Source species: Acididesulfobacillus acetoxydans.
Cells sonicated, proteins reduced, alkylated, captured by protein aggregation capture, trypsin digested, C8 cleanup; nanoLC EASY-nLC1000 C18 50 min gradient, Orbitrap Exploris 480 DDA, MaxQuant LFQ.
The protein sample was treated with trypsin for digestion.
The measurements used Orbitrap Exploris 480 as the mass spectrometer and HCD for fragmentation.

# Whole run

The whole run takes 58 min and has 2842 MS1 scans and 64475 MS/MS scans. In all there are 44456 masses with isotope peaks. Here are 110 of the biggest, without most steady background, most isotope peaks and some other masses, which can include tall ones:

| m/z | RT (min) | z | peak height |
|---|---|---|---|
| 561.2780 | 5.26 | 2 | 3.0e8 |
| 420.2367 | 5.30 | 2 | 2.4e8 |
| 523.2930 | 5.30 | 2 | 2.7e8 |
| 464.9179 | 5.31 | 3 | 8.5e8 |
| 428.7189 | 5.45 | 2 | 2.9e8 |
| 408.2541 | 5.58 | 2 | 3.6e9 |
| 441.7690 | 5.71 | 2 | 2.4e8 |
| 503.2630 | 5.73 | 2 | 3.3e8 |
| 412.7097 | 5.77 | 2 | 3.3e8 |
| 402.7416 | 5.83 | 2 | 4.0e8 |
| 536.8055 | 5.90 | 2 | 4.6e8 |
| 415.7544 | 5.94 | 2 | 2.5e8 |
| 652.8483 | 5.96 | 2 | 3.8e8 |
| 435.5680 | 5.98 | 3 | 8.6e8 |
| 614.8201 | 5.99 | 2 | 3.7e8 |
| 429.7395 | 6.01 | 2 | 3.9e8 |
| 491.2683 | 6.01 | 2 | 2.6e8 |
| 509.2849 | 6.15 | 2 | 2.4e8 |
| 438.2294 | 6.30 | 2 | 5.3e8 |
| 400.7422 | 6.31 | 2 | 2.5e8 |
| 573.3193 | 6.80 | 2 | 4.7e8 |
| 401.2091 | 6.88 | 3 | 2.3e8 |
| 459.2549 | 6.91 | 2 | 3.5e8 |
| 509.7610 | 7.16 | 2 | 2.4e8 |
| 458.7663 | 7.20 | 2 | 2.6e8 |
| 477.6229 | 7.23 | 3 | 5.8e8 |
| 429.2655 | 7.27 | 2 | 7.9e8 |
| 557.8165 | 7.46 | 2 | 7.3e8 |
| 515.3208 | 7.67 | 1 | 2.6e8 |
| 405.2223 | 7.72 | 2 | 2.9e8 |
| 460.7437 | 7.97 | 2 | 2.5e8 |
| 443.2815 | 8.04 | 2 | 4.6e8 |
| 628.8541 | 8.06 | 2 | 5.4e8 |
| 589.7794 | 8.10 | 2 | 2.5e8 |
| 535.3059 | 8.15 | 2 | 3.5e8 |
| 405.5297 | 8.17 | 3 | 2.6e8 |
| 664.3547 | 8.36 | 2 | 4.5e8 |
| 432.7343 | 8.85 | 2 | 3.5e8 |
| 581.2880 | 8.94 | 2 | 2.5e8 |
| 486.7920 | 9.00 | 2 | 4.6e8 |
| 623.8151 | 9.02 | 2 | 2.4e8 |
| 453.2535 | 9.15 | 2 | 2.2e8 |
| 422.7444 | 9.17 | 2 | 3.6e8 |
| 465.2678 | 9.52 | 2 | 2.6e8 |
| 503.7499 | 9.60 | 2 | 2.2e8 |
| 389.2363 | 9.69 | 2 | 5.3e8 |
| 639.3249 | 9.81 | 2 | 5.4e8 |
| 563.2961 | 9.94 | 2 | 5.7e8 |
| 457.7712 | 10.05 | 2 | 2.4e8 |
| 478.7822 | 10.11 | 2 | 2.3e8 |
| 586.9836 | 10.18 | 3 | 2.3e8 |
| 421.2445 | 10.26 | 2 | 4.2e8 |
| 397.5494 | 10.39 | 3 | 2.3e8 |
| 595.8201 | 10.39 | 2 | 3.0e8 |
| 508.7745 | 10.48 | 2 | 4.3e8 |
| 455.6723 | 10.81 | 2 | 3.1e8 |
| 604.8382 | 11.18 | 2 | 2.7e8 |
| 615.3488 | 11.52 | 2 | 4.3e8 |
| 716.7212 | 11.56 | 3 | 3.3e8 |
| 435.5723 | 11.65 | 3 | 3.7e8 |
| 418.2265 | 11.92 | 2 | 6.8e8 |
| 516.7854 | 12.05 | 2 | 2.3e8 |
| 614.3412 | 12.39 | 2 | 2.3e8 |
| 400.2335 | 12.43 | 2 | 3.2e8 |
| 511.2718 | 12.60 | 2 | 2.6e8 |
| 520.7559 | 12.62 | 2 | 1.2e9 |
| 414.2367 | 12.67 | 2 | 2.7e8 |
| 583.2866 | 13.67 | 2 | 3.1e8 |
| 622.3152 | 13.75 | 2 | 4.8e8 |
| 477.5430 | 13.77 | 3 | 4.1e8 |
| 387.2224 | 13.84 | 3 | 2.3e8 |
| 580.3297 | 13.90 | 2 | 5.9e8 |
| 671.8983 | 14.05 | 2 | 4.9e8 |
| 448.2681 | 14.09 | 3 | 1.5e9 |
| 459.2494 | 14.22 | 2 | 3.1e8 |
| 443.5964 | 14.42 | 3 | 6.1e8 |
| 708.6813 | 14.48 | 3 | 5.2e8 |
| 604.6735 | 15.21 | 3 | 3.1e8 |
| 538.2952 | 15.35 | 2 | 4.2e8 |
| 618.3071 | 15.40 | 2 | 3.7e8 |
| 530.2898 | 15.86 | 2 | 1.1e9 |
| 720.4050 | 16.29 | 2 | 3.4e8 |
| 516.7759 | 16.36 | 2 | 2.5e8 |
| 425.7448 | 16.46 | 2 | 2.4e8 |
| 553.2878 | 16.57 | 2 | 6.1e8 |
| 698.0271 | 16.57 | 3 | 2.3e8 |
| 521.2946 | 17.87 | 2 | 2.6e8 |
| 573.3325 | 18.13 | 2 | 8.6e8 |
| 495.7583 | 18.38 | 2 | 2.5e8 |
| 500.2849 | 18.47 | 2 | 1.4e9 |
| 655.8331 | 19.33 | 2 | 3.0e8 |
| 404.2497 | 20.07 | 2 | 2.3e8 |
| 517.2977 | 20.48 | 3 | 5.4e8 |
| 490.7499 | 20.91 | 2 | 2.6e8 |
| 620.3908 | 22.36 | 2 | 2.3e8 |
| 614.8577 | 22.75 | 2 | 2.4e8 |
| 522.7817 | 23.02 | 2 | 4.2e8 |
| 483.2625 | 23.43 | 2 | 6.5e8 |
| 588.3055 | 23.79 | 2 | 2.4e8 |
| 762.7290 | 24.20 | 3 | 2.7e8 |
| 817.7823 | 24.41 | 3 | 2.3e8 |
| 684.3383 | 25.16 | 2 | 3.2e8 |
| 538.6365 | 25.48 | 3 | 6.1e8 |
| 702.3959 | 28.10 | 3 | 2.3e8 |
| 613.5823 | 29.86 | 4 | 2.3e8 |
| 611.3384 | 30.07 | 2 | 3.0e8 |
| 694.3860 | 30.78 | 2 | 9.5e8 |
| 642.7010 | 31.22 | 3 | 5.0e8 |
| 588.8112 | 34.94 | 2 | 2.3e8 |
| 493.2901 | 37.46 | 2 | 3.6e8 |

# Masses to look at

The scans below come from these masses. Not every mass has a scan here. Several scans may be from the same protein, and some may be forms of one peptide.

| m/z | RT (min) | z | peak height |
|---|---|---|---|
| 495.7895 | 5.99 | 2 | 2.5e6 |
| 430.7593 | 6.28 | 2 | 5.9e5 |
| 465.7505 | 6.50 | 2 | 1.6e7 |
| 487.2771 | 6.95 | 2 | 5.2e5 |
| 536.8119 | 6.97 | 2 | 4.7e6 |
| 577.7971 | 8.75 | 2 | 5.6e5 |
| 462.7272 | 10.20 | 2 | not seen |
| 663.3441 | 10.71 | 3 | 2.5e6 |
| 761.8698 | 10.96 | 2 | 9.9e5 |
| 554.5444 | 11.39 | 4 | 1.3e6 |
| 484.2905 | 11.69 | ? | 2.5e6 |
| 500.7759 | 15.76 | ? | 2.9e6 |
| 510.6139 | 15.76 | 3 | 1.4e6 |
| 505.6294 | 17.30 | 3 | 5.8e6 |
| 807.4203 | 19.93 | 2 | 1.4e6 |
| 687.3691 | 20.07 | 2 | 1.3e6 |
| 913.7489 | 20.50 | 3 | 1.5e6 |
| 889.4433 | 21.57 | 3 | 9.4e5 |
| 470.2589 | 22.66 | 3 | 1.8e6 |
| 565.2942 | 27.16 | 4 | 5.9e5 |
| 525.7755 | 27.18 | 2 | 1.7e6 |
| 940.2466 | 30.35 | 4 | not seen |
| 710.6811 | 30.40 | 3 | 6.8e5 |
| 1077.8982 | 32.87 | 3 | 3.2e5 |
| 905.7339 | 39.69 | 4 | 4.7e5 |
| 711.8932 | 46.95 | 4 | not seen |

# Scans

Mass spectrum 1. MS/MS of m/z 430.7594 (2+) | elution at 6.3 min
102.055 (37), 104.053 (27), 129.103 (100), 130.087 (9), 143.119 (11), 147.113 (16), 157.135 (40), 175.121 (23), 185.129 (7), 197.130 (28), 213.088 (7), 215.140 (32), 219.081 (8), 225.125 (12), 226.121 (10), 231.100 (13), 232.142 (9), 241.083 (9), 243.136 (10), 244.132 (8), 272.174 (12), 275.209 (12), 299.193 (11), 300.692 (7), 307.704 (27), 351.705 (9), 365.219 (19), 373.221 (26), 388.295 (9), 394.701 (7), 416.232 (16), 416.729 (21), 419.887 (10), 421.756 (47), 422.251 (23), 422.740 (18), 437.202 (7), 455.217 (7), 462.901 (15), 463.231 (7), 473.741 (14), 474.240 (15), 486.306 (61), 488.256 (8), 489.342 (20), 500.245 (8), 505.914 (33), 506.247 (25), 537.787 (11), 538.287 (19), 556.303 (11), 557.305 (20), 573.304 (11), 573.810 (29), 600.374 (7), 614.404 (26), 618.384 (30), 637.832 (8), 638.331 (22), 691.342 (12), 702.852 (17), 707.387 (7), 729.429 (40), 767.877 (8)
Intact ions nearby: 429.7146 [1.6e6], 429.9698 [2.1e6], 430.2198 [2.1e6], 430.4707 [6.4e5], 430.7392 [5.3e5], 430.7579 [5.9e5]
Peptide matches:
* ELETLKK: 0.90
Fragment ions:
- y_1, 147.113
- y_2, 275.209
- y_3, 388.295
- y_4, 489.342
- y_5, 618.384
- b_2, 243.136
- y_1-H2O, 129.103
- y_1-NH3, 130.087
- y_5-H2O, 600.374
- y_5-H2O++, 300.692
- b_2-H2O, 225.125
- b_4-H2O, 455.217
- a_1, 102.055
- a_2, 215.140
- precursor-H2O++, 421.756
- precursor-NH3++, 422.251
Looks chimeric with: MDKLTPR (2+, m/z 430.74): y_1 175.121, y_2 272.174, y_3 373.221, y_4 486.306, b_4 488.256, y_5 614.404, y_6 729.429

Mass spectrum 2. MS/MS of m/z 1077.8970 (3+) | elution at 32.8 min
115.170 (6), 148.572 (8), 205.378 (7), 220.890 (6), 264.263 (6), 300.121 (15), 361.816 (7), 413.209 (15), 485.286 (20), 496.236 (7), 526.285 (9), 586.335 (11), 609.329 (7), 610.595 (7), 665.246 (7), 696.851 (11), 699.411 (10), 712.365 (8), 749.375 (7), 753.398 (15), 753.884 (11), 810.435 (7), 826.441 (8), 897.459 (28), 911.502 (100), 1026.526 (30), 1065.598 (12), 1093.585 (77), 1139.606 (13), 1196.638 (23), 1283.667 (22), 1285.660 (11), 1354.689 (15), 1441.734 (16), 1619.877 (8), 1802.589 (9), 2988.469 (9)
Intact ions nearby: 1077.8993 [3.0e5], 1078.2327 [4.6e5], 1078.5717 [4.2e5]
Peptide matches:
* RENGLAANAPVPSDLITASASGLDPDITPAAAR: 0.90
Fragment ions:
- y_5, 485.286
- y_6, 586.335
- y_7, 699.411
- y_9, 911.502
- y_10, 1026.526
- y_11, 1139.606
- y_12, 1196.638
- y_13, 1283.667
- y_14, 1354.689
- y_15, 1441.734
- b_9, 897.459
- b_11, 1093.585
- b_14++, 696.851
- b_15++, 753.398
- internal PSD, 300.121
- internal PSDL, 413.209
- internal PVPSDL, 609.329

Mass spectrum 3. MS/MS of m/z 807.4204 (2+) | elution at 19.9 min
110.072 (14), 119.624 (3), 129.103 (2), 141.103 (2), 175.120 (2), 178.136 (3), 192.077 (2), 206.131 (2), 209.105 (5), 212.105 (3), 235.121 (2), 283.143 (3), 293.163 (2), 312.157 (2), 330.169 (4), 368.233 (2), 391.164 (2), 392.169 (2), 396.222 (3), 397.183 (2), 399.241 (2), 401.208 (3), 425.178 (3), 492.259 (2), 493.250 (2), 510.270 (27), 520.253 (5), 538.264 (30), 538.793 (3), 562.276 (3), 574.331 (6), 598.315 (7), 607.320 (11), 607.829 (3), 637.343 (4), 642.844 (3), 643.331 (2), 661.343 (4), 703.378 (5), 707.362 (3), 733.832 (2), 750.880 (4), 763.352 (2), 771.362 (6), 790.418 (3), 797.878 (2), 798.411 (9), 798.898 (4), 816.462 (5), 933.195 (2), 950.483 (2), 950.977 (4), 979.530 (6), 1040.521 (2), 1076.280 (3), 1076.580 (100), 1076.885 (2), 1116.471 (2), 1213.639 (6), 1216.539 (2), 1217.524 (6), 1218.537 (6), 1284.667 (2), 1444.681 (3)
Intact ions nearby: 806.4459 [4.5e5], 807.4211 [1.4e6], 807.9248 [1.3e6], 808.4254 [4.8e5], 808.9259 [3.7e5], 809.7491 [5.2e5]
Peptide matches:
* LSEAHPYLEGIGTAR: 0.99
Fragment ions:
- y_1, 175.120
- y_6, 574.331
- y_7, 703.378
- y_8, 816.462
- y_9, 979.530
- y_10, 1076.580
- y_10++, 538.793
- y_11, 1213.639
- y_11++, 607.320
- y_12, 1284.667
- y_12++, 642.844
- y_13++, 707.362
- y_14++, 750.880
- b_3, 330.169
- b_4, 401.208
- b_5, 538.264
- b_9, 1040.521
- y_11-H2O++, 598.315
- b_3-H2O, 312.157
- b_5-H2O, 520.253
- a_5, 510.270
- precursor-H2O++, 798.411
- precursor-NH3++, 798.898
- internal AH, 209.105
- internal HP, 235.121
- internal SEAH, 425.178
- imm H, 110.072

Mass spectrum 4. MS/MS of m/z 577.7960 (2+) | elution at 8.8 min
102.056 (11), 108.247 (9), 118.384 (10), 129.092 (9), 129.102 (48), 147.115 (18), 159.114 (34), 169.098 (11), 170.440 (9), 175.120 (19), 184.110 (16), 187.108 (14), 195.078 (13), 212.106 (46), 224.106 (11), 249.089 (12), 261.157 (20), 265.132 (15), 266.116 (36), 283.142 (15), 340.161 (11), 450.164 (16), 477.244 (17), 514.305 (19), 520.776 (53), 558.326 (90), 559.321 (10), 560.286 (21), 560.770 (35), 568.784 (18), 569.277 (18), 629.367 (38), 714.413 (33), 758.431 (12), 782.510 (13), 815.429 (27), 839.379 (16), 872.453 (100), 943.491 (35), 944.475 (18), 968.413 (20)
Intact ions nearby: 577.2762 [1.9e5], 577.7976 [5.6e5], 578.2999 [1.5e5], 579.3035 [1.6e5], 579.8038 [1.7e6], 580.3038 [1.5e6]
Peptide matches:
* NPAGGEAPSLNK: 0.99
Fragment ions:
- y_1, 147.115
- y_2, 261.157
- y_5, 558.326
- y_6, 629.367
- y_8, 815.429
- y_9, 872.453
- y_10, 943.491
- y_11++, 520.776
- b_2, 212.106
- b_3, 283.142
- b_4, 340.161
- y_1-H2O, 129.102
- b_2-NH3, 195.078
- b_3-H2O, 265.132
- b_3-NH3, 266.116
- a_2, 184.110
- internal PA, 169.098
- imm E, 102.056

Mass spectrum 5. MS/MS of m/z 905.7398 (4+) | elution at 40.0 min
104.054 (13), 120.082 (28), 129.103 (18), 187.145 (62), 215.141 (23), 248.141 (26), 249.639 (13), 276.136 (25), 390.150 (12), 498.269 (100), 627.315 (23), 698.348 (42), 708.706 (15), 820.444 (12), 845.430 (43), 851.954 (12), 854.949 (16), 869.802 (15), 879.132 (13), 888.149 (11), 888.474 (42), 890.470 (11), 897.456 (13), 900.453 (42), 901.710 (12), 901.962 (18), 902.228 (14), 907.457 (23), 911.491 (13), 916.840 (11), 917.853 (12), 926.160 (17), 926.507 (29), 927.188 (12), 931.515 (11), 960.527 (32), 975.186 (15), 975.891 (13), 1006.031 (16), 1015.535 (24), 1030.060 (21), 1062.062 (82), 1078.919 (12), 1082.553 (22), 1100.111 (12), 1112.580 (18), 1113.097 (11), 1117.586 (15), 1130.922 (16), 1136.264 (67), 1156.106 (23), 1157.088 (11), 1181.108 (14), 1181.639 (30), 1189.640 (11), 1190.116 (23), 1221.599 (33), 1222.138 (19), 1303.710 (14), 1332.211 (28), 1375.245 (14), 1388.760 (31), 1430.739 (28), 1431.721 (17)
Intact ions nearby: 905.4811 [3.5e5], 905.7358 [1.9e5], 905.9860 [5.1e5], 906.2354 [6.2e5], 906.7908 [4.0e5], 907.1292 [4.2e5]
Peptide matches:
* TLGDFQRLPLTSKEDLRLNYPFGLFAEPPER: 0.90
Fragment ions:
- y_4, 498.269
- y_4++, 249.639
- y_5, 627.315
- y_6, 698.348
- y_7, 845.430
- y_9, 1015.535
- y_20++, 1189.640
- b_2, 215.141
- b_8, 931.515
- b_23+++, 888.149
- y_20-NH3++, 1181.108
- a_2, 187.145
- imm F, 120.082

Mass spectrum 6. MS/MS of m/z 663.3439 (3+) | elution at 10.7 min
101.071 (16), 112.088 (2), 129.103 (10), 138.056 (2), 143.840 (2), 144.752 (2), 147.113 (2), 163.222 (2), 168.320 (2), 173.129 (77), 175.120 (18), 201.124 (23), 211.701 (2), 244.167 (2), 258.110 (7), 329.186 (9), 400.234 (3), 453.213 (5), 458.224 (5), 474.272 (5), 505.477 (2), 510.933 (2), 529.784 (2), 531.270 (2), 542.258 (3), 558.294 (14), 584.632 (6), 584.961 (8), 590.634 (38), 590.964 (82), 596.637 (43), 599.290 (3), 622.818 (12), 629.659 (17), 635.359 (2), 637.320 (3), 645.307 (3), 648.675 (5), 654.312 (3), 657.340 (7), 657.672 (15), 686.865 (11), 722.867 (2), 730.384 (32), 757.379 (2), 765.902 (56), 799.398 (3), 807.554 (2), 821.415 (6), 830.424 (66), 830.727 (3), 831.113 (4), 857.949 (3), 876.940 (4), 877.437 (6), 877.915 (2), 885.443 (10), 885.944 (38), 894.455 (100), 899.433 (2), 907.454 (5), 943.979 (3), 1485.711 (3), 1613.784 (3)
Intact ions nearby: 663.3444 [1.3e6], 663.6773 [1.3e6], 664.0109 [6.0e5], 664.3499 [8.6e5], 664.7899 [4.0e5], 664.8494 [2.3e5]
Peptide matches:
* TVQEASKEGAVREEALDR: 0.99
Fragment ions:
- y_1, 175.120
- y_4, 474.272
- y_9++, 529.784
- y_10++, 558.294
- y_11++, 622.818
- y_12++, 686.865
- y_13++, 730.384
- y_14++, 765.902
- y_15++, 830.424
- y_16++, 894.455
- y_16+++, 596.637
- y_17++, 943.979
- y_17+++, 629.659
- b_2, 201.124
- b_3, 329.186
- b_4, 458.224
- b_17++, 907.454
- y_14-NH3++, 757.379
- y_15-H2O++, 821.415
- y_16-H2O++, 885.443
- y_16-NH3++, 885.944
- a_2, 173.129
- precursor-H2O+++, 657.340
- precursor-NH3+++, 657.672
- internal QE, 258.110
- imm Q, 101.071
- imm R-NH3, 112.088

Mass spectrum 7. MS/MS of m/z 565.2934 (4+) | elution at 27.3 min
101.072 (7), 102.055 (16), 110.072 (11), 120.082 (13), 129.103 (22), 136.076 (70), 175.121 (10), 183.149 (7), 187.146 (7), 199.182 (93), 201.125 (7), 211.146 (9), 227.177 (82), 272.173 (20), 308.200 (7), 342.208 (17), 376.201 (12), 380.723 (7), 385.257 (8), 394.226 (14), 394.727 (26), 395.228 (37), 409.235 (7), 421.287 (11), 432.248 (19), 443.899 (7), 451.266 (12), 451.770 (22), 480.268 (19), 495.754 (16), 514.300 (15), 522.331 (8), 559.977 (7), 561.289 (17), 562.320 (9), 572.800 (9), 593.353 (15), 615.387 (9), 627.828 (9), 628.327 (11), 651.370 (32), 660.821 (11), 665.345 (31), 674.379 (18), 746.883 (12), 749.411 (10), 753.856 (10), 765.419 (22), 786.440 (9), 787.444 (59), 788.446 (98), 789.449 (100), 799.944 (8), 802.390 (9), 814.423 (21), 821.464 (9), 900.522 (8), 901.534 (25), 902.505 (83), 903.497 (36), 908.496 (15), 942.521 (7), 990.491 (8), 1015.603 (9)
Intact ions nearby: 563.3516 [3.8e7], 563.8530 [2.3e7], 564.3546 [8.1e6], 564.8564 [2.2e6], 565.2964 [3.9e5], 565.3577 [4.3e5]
Peptide matches:
* KGVLGAEPWTEGMREEIEAR: 0.60
Fragment ions:
- y_1, 175.121
- y_11++, 660.821
- y_12++, 753.856
- y_13++, 802.390
- imm E, 102.055

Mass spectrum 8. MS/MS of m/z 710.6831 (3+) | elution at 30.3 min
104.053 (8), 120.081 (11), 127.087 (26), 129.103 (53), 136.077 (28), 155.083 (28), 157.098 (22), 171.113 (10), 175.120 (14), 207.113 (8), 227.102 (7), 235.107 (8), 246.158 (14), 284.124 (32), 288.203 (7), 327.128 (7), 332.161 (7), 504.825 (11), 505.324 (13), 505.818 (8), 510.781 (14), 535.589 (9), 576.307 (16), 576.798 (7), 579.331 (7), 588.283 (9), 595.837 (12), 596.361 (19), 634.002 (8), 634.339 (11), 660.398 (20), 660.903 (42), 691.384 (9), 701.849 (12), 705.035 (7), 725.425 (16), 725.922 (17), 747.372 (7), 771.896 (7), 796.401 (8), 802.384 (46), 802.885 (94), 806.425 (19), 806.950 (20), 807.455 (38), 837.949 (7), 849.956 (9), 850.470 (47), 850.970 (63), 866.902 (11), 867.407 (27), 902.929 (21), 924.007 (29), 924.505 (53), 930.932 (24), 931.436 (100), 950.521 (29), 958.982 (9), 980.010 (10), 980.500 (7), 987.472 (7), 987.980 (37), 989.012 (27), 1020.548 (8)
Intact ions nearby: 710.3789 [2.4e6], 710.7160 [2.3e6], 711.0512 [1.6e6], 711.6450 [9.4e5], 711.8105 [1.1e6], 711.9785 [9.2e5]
Peptide matches:
* GVLGAEPWTEGMREEIEAR: 0.90
Fragment ions:
- y_1, 175.120
- y_2, 246.158
- y_13++, 802.384
- y_14++, 866.902
- y_16++, 930.932
- y_17++, 987.472
- b_2, 157.098
- a_2, 129.103
- imm M, 104.053

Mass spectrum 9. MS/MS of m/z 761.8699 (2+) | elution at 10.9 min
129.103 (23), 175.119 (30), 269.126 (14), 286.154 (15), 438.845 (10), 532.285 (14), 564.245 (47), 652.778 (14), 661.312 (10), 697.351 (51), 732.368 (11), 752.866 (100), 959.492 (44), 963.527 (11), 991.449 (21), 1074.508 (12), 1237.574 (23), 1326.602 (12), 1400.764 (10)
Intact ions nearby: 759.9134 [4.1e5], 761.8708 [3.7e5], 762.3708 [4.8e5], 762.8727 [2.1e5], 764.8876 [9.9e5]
Peptide matches:
* ERYDNLAEQTQR: 0.99
Fragment ions:
- y_1, 175.119
- y_4, 532.285
- y_6, 732.368
- y_8, 959.492
- y_9, 1074.508
- y_10, 1237.574
- y_11++, 697.351
- b_2, 286.154
- b_4, 564.245
- b_8, 991.449
- b_2-NH3, 269.126
- precursor-H2O++, 752.866

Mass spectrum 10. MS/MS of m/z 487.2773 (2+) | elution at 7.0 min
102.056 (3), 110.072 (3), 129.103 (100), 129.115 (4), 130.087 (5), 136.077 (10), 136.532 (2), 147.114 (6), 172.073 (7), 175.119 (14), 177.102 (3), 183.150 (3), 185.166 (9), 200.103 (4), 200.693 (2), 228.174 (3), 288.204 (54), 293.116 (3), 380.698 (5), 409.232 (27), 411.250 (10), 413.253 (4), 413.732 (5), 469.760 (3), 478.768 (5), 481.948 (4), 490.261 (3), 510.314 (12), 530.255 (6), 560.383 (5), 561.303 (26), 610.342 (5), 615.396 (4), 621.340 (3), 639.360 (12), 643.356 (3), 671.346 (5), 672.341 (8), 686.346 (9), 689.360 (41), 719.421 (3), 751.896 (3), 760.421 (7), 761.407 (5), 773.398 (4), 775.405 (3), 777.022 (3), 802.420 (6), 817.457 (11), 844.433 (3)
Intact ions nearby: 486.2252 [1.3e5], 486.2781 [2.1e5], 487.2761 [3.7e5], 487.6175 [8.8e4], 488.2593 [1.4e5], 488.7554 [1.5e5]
Peptide matches:
* GVKQASDIR: 0.99
Fragment ions:
- y_1, 175.119
- y_2, 288.204
- y_4, 490.261
- y_5, 561.303
- y_6, 689.360
- y_7, 817.457
- y_7++, 409.232
- b_4, 413.253
- b_7, 686.346
- y_6-H2O, 671.346
- y_6-NH3, 672.341
- a_2, 129.103
- precursor-NH3++, 478.768
- internal QA, 200.103
- imm R, 129.115

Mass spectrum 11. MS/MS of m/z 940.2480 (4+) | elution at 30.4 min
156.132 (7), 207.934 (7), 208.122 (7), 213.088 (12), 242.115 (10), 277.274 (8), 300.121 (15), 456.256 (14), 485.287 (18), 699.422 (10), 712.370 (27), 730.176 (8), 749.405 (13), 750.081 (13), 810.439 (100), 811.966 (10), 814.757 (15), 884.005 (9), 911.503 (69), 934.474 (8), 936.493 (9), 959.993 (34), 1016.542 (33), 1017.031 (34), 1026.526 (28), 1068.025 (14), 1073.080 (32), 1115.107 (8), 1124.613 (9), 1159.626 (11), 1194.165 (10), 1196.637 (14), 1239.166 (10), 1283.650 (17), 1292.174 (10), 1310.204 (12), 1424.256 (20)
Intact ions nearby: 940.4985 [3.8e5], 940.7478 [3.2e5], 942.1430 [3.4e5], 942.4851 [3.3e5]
Against scan 2, this peptide measures about 526.29 Da heavier. Shared peaks include scan 2's y_5, y_7, y_9, y_10, y_12 and y_13. Moved by the same mass, divided by the ion's charge: that scan's b_14++ to 959.993 (b_19++ here), b_15++ to 1016.542 (b_20++ here).
Peptide matches:
* AAEVRRENGLAANAPVPSDLITASASGLDPDITPAAAR: 0.90
Fragment ions:
- y_5, 485.287
- y_7, 699.422
- y_9, 911.503
- y_9++, 456.256
- y_10, 1026.526
- y_12, 1196.637
- y_13, 1283.650
- b_14++, 712.370
- b_16++, 810.439
- b_19++, 959.993
- b_20++, 1016.542
- b_21++, 1073.080
- b_22+++, 749.405
- b_27++, 1310.204
- b_29++, 1424.256
- b_22-NH3++, 1115.107
- internal DP, 213.088
- internal PSD, 300.121

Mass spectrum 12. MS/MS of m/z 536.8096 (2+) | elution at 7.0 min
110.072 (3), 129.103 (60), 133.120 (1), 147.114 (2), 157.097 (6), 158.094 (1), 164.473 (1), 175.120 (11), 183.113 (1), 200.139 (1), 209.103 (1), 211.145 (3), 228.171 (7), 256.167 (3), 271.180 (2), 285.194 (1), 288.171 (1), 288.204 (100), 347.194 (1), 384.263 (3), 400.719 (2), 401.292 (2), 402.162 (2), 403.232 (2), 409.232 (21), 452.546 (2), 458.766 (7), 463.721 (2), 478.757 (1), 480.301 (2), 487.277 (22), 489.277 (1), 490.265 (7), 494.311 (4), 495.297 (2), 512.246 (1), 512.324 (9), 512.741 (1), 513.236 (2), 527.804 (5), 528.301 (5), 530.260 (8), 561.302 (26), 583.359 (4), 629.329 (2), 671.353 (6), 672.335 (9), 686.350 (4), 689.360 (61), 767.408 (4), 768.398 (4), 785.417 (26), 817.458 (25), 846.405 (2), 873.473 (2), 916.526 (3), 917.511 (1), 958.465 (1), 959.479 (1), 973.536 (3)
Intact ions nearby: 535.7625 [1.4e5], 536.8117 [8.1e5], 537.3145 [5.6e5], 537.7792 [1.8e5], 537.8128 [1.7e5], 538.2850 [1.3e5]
Against scan 10, this peptide measures about 99.06 Da heavier. The two peak together, so the shorter may have broken off the longer in the ion source. Shared peaks include scan 10's y_1, y_2, y_4, y_5, y_6, y_7 and y_7++. Shifted by that mass: that scan's b_4 to 512.324 (b_5 here), b_7 to 785.417 (b_8 here).
Peptide matches:
* VGVKQASDIR: 0.99
Fragment ions:
- y_1, 175.120
- y_2, 288.204
- y_3, 403.232
- y_4, 490.265
- y_5, 561.302
- y_6, 689.360
- y_7, 817.458
- y_7++, 409.232
- y_8, 916.526
- y_8++, 458.766
- y_9++, 487.277
- b_2, 157.097
- b_3, 256.167
- b_4, 384.263
- b_5, 512.324
- b_6, 583.359
- b_8, 785.417
- y_1-NH3, 158.094
- y_2-NH3, 271.180
- y_6-H2O, 671.353
- y_6-NH3, 672.335
- y_7-NH3++, 400.719
- b_5-H2O, 494.311
- b_5-NH3, 495.297
- b_8-H2O, 767.408
- b_8-NH3, 768.398
- a_2, 129.103
- a_3, 228.171
- precursor-H2O++, 527.804
- precursor-NH3++, 528.301
- internal GVK, 285.194
- internal QASD, 402.162

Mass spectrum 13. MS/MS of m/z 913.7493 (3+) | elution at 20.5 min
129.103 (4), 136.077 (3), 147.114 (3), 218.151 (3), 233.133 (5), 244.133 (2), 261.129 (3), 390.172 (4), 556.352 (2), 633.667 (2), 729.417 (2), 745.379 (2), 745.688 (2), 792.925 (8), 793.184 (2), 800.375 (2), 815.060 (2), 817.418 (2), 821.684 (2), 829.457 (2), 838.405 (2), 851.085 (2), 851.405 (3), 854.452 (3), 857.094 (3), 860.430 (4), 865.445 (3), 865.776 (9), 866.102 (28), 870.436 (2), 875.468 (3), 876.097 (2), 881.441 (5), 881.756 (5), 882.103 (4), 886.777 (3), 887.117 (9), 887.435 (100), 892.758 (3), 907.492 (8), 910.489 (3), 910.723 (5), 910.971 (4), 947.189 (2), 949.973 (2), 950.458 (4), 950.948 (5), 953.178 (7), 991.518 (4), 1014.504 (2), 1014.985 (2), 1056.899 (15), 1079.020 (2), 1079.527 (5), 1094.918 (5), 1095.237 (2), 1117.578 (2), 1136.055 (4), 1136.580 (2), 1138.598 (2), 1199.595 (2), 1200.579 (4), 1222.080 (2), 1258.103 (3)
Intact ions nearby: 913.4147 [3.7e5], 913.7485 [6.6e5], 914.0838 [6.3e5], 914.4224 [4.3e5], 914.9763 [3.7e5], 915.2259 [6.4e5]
Peptide matches: unassigned

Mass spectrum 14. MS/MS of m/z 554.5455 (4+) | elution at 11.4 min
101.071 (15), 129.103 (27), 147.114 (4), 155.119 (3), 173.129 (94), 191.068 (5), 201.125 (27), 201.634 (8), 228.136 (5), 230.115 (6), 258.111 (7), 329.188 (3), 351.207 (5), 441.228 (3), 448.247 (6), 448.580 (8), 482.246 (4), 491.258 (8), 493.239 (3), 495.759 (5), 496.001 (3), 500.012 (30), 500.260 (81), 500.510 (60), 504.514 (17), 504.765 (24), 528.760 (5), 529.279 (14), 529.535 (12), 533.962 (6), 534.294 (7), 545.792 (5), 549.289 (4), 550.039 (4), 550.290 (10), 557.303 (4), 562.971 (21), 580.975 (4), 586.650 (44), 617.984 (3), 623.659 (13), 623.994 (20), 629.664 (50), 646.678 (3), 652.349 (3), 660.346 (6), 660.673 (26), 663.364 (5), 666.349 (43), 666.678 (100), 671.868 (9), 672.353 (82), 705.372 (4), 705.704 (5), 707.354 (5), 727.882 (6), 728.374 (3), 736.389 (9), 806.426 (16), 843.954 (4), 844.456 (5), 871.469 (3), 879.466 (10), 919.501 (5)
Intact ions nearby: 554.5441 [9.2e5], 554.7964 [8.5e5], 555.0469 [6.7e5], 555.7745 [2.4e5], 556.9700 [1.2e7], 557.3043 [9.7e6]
Relative to scan 6, this peptide measures about 227.14 Da heavier. The peaks in common include scan 6's b_2 and b_3. Moved by the same mass, divided by the ion's charge: that scan's y_10++ to 671.868 (y_12++ here), y_11++ to 736.389 (y_13++ here), y_13++ to 843.954 (y_15++ here), y_14++ to 879.466 (y_16++ here), y_16+++ to 672.353 (y_18+++ here).
Peptide matches:
* TVQEASKEGAVREEALDRAR: 0.99
Fragment ions:
- y_3++, 201.634
- y_6++, 351.207
- y_12++, 671.868
- y_12+++, 448.247
- y_13++, 736.389
- y_13+++, 491.258
- y_14+++, 533.962
- y_15++, 843.954
- y_15+++, 562.971
- y_16++, 879.466
- y_16+++, 586.650
- y_17+++, 629.664
- y_18+++, 672.353
- y_18++++, 504.514
- y_19+++, 705.372
- y_19++++, 529.279
- b_2, 201.125
- b_3, 329.188
- y_4-NH3, 500.260
- y_13-NH3++, 727.882
- a_2, 173.129
- precursor-H2O++++, 550.039
- precursor-NH3++++, 550.290
- internal VQ, 228.136
- internal QE-CO, 230.115
- internal QE, 258.111
- imm Q, 101.071
- y_12+++ isotope, 448.580
- y_18++++ isotope, 504.765
- y_19++++ isotope, 529.535
- y_14+++ isotope, 534.294
- y_19+++ isotope, 705.704
- y_15++ isotope, 844.456

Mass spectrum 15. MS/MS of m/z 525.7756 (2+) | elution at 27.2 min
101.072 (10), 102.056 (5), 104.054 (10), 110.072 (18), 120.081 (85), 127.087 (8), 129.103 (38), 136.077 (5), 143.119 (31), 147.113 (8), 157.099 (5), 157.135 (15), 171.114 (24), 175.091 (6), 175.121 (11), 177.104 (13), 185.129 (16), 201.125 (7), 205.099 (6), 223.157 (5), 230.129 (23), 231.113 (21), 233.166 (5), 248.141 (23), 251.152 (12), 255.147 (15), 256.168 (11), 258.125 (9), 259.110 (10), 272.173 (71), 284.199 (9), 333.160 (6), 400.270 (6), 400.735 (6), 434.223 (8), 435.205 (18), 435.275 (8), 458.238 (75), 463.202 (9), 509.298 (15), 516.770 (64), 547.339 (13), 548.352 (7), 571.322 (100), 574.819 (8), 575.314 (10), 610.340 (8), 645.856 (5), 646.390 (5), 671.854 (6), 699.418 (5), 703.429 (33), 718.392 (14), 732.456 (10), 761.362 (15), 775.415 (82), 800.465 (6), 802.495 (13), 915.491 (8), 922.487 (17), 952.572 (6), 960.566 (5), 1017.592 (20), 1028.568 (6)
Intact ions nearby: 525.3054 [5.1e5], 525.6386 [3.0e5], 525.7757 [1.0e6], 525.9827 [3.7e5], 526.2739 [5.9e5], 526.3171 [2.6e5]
Peptide matches:
* QFGFLGEPR: 0.99
Fragment ions:
- y_1, 175.121
- y_2, 272.173
- y_4, 458.238
- y_5, 571.322
- y_6, 718.392
- y_7, 775.415
- y_8, 922.487
- b_3, 333.160
- y_2-NH3, 255.147
- b_2-H2O, 258.125
- b_2-NH3, 259.110
- b_4-NH3, 463.202
- b_7-H2O, 761.362
- a_1, 101.072
- a_2, 248.141
- precursor-H2O++, 516.770
- internal FG-CO, 177.104
- internal FG, 205.099
- imm E, 102.056
- imm F, 120.081
Looks chimeric with: AVLAAMGGTVGVFKPR (3+, m/z 525.30): b_2 171.114, b_3 284.199, y_3 400.270, y_4 547.339, y_6 703.429, y_7 802.495, y_9 960.566, y_10 1017.592

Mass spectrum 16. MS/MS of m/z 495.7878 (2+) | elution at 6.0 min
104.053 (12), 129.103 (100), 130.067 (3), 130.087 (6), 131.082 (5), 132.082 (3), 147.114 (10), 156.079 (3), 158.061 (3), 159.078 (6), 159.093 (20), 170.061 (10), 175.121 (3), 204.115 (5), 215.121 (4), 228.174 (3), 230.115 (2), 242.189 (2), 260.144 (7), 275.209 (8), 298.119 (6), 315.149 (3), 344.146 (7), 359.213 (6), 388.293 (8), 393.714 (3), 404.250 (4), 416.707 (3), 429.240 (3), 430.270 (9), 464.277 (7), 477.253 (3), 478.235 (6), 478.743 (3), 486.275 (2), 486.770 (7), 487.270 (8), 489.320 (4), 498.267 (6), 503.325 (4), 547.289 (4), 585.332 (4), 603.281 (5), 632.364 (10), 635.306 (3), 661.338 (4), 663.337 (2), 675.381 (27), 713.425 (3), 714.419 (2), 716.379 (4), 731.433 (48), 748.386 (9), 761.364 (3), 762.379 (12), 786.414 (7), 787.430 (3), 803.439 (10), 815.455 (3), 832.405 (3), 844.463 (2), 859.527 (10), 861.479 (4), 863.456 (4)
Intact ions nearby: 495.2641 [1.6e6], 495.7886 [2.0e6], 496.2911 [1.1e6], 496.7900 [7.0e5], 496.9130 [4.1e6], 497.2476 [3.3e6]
Peptide matches:
* MKVEDIKK: 0.99
Fragment ions:
- y_1, 147.114
- y_2, 275.209
- y_3, 388.293
- y_4, 503.325
- y_5, 632.364
- y_6, 731.433
- y_7, 859.527
- y_7++, 430.270
- b_2, 260.144
- b_3, 359.213
- b_5, 603.281
- b_7, 844.463
- y_1-H2O, 129.103
- y_1-NH3, 130.087
- y_6-H2O, 713.425
- precursor-NH3++, 487.270
- internal VED, 344.146
- imm M, 104.053

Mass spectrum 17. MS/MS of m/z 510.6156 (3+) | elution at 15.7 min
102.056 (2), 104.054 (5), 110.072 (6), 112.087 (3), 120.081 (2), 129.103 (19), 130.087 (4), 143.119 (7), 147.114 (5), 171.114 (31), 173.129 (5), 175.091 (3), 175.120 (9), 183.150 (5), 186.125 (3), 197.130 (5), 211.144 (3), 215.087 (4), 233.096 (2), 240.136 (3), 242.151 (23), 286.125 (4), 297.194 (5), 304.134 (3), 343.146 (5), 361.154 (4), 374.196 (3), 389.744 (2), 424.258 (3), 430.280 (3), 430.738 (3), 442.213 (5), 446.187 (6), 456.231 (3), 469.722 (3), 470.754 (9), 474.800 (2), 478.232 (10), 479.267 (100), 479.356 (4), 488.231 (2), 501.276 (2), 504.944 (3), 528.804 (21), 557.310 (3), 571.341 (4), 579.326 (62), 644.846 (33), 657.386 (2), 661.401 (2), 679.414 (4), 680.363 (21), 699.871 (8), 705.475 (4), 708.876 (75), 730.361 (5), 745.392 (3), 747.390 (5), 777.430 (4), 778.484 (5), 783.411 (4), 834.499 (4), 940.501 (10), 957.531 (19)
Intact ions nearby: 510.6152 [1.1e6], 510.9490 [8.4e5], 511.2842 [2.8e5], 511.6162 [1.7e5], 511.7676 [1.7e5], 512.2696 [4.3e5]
Peptide matches:
* LGAMTVPISGGNTRR: 0.99
Fragment ions:
- y_1, 175.120
- y_7, 747.390
- y_7++, 374.196
- y_8++, 430.738
- y_9, 957.531
- y_9++, 479.267
- y_10++, 528.804
- y_11++, 579.326
- y_12++, 644.846
- y_13++, 680.363
- y_14++, 708.876
- b_2, 171.114
- b_3, 242.151
- y_7-NH3, 730.361
- y_9-NH3, 940.501
- y_9-NH3++, 470.754
- y_14-H2O++, 699.871
- b_5-H2O, 456.231
- a_2, 143.119
- precursor-NH3+++, 504.944
- internal PI-CO, 183.150
- internal VP, 197.130
- internal PI, 211.144
- internal MT-H2O, 215.087
- internal MT, 233.096
- internal AMT-H2O, 286.125
- internal AMT, 304.134
- internal GAMT, 361.154
- imm M, 104.054
- imm R-NH3, 112.087

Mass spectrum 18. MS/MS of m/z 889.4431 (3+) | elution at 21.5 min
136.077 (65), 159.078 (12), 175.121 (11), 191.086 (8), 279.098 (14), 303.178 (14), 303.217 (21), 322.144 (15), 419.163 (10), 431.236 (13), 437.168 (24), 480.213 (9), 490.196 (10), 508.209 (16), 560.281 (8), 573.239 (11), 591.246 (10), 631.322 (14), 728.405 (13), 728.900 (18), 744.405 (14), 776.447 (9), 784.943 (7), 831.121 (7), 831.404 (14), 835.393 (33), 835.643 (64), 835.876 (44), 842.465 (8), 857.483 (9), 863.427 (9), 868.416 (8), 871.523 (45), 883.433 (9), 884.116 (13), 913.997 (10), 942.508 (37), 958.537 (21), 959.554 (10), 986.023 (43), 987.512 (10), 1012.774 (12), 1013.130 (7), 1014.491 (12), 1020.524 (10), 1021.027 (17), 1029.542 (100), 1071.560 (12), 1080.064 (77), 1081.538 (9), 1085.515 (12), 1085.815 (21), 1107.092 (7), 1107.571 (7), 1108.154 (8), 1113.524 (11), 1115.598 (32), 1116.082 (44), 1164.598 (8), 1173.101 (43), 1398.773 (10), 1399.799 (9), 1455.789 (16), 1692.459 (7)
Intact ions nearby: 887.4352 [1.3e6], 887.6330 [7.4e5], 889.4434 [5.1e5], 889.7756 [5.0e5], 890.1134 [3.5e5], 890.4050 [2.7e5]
Peptide matches:
* TGYDATSSGGSNLGPTNKTLLAEAGQR: 0.99
Fragment ions:
- y_1, 175.121
- y_2, 303.178
- y_4, 431.236
- y_5, 560.281
- y_6, 631.322
- y_7, 744.405
- y_8, 857.483
- y_9, 958.537
- y_13, 1398.773
- y_14, 1455.789
- y_14++, 728.405
- y_15++, 784.943
- y_18++, 913.997
- y_19++, 942.508
- y_20++, 986.023
- y_21++, 1029.542
- y_22++, 1080.064
- y_23++, 1115.598
- y_24++, 1173.101
- b_2, 159.078
- b_3, 322.144
- b_4, 437.168
- b_5, 508.209
- y_15-NH3++, 776.447
- y_21-H2O++, 1020.524
- y_21-NH3++, 1021.027
- y_22-NH3++, 1071.560
- y_24-NH3++, 1164.598
- b_4-H2O, 419.163
- b_5-H2O, 490.196
- b_6-H2O, 591.246
- a_5, 480.213
- precursor-H2O+++, 883.433
- internal YD, 279.098
- imm Y, 136.077
- y_14++ isotope, 728.900

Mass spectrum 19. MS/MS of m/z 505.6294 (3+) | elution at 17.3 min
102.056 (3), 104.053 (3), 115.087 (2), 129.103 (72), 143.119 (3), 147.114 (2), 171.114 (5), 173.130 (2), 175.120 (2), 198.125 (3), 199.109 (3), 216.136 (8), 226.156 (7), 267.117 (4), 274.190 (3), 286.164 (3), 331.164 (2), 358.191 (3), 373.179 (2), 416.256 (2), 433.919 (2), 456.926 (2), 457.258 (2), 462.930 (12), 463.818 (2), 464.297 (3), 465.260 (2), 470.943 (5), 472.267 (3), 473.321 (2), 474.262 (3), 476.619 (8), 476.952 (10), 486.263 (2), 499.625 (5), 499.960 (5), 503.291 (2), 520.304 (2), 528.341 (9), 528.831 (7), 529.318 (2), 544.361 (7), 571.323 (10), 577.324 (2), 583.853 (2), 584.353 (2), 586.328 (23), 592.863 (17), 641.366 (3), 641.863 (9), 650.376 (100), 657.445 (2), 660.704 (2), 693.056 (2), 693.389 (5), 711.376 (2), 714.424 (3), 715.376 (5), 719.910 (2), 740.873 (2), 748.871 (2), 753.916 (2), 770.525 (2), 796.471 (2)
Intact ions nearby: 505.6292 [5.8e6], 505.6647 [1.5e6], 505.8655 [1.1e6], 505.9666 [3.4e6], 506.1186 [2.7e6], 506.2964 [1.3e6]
Peptide matches:
* SKDEERLLAGLRK: 0.99
Fragment ions:
- y_1, 147.114
- y_4, 473.321
- y_5, 544.361
- y_6, 657.445
- y_7, 770.525
- y_8++, 463.818
- y_9++, 528.341
- y_10++, 592.863
- y_11++, 650.376
- y_11+++, 433.919
- y_12++, 714.424
- y_12+++, 476.619
- b_2, 216.136
- b_3, 331.164
- b_6++, 373.179
- b_8++, 486.263
- y_1-H2O, 129.103
- y_10-H2O++, 583.853
- y_10-NH3++, 584.353
- y_11-H2O++, 641.366
- y_11-NH3++, 641.863
- b_2-H2O, 198.125
- b_2-NH3, 199.109
- precursor-H2O+++, 499.625
- internal GL-CO, 143.119
- internal GL, 171.114
- imm E, 102.056
- y_12+++ isotope, 476.952
- precursor-H2O+++ isotope, 499.960

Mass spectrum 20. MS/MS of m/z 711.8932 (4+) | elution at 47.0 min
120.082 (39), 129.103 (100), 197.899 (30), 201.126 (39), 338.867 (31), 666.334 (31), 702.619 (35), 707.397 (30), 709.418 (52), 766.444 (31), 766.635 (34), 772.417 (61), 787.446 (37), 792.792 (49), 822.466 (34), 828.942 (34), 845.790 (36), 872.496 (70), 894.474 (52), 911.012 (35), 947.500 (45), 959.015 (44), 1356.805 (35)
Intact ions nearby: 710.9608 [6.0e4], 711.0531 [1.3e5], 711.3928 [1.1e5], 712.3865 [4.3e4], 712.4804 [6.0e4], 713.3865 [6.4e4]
Peptide matches: not identified

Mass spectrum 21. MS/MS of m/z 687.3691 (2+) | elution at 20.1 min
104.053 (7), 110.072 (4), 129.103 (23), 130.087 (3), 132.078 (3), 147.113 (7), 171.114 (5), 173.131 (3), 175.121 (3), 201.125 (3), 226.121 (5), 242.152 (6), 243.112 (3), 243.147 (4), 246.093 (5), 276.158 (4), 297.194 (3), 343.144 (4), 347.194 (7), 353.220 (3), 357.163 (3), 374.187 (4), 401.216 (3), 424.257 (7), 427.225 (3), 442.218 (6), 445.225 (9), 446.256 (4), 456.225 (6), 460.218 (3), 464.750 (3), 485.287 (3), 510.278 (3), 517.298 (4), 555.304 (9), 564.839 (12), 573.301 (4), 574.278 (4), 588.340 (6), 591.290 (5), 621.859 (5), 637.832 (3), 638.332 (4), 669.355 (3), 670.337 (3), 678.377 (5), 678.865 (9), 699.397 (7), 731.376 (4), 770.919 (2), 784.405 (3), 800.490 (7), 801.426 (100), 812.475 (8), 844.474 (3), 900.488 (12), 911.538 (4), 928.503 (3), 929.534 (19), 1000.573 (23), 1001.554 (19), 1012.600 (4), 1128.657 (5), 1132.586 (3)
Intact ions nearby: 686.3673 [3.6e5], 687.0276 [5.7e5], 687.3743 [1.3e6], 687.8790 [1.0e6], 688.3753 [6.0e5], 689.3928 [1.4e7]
Against scan 17, the neutral mass is about 156.10 Da lighter. The peaks in common include that scan's b_2, b_3 and y_1. Moved by the same mass, divided by the ion's charge: that scan's y_7 to 591.290 (y_6 here), y_9 to 801.426 (y_8 here), y_9++ to 401.216 (y_8++ here).
Peptide matches:
* LGAMTVPISGGNTR: 0.99
Fragment ions:
- y_1, 175.121
- y_6, 591.290
- y_8, 801.426
- y_8++, 401.216
- y_9, 900.488
- y_10, 1001.554
- y_11, 1132.586
- b_2, 171.114
- b_3, 242.152
- b_6, 573.301
- y_8-NH3, 784.405
- b_5-H2O, 456.225
- b_6-H2O, 555.304
- precursor-NH3++, 678.865
- internal TV-CO, 173.131
- internal TV, 201.125
- imm M, 104.053
Looks chimeric with: MNKAELVAAVAEK (2+, m/z 687.38): y_1 147.113, b_2 246.093, y_2 276.158, y_3 347.194, b_3 374.187, b_4 445.225, y_5 517.298, y_6 588.340, y_8 800.490, b_9 928.503, y_9 929.534, y_10 1000.573

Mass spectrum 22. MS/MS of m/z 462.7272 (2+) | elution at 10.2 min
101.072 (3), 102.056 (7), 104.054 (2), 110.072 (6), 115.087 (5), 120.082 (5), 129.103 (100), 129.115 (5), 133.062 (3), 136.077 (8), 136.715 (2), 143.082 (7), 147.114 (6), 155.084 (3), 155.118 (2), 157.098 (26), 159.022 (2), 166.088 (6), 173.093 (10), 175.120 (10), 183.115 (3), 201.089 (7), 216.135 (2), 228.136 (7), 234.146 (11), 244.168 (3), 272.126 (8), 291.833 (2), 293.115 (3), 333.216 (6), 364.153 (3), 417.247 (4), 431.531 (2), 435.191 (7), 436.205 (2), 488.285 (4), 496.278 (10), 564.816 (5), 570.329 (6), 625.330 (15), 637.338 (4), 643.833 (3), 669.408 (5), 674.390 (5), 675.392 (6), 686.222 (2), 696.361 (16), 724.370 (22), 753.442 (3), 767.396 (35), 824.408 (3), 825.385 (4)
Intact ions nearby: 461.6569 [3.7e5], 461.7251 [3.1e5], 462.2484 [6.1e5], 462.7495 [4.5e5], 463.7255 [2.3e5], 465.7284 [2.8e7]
Peptide matches:
* AESGYLER: 0.90
Fragment ions:
- y_1, 175.120
- y_3, 417.247
- y_5, 637.338
- y_6, 724.370
- b_2, 201.089
- a_2, 173.093
- imm E, 102.056
- imm R, 129.115
- imm Y, 136.077
Looks chimeric with: GVAAEYVSK (2+, m/z 462.25): y_1 147.114, b_2 157.098, b_3 228.136, y_2 234.146, y_3 333.216, y_4 496.278, y_6 696.361, y_7 767.396

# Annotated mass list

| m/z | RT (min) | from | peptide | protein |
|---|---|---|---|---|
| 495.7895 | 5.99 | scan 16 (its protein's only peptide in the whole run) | MKVEDIKK | 3-hydroxybutyryl-CoA dehydrogenase (A0A8S0WY01) (rests on one peptide) |
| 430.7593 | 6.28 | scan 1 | ELETLKK | Phenylacetate-coenzyme A ligase (A0A8S0XCR7) |
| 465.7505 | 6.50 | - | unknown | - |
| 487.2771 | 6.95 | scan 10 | GVKQASDIR | Phenylacetate-coenzyme A ligase (A0A8S0XCR7) |
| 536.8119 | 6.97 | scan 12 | VGVKQASDIR | Phenylacetate-coenzyme A ligase (A0A8S0XCR7) |
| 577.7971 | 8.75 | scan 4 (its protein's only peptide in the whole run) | NPAGGEAPSLNK | Elongator protein 3/MiaB/NifB (A0A8S0WDY6) (rests on one peptide) |
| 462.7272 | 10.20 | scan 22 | AESGYLER | smc |
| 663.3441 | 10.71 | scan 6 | TVQEASKEGAVREEALDR | smc |
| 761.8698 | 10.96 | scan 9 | ERYDNLAEQTQR | smc |
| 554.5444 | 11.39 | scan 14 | TVQEASKEGAVREEALDRAR | smc |
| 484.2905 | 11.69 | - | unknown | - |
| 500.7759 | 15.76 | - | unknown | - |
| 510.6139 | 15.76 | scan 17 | LGAMTVPISGGNTRR | Phenylacetate-coenzyme A ligase (A0A8S0XCR7) |
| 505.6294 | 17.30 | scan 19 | SKDEERLLAGLRK | Phenylacetate-coenzyme A ligase (A0A8S0XCR7) |
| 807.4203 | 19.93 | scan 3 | LSEAHPYLEGIGTAR | Succinyl-CoA synthetase, alpha subunit (A0A8S0XWC9) |
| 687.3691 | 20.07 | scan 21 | LGAMTVPISGGNTR | Phenylacetate-coenzyme A ligase (A0A8S0XCR7) |
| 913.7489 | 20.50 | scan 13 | unknown | - |
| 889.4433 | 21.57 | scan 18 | TGYDATSSGGSNLGPTNKTLLAEAGQR | kdpC |
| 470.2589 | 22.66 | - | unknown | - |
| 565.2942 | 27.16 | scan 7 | KGVLGAEPWTEGMREEIEAR (uncertain) | Phenylacetate-coenzyme A ligase (A0A8S0XCR7), if the peptide is right |
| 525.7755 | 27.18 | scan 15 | QFGFLGEPR | kdpC |
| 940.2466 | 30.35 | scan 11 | AAEVRRENGLAANAPVPSDLITASASGLDPDITPAAAR | kdpC |
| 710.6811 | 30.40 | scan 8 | GVLGAEPWTEGMREEIEAR | Phenylacetate-coenzyme A ligase (A0A8S0XCR7) |
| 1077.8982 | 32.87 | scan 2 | RENGLAANAPVPSDLITASASGLDPDITPAAAR | kdpC |
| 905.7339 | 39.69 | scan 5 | TLGDFQRLPLTSKEDLRLNYPFGLFAEPPER | Phenylacetate-coenzyme A ligase (A0A8S0XCR7) |
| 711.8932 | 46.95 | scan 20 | unknown | - |

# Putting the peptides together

- Scans 1, 5, 8, 10, 12, 17, 19 and 21: 8 peptides of Phenylacetate-coenzyme A ligase (DEACI_0825, A0A8S0XCR7). These scans cover residues 2-14, 32-72, 140-154, 196-214 and 373-379 of its 419 residues. Scan 7 may belong here too.
- Scans 2, 11, 15 and 18: 4 peptides of Potassium-transporting ATPase KdpC subunit (kdpC, A0A8S0VXW0). These scans cover residues 76-140 and 169-177 of its 193 residues.
- Scans 6, 9, 14 and 22: 4 peptides of Chromosome partition protein Smc (smc, A0A8S0WHI2). These scans cover residues 317-328, 360-379 and 428-435 of its 1197 residues.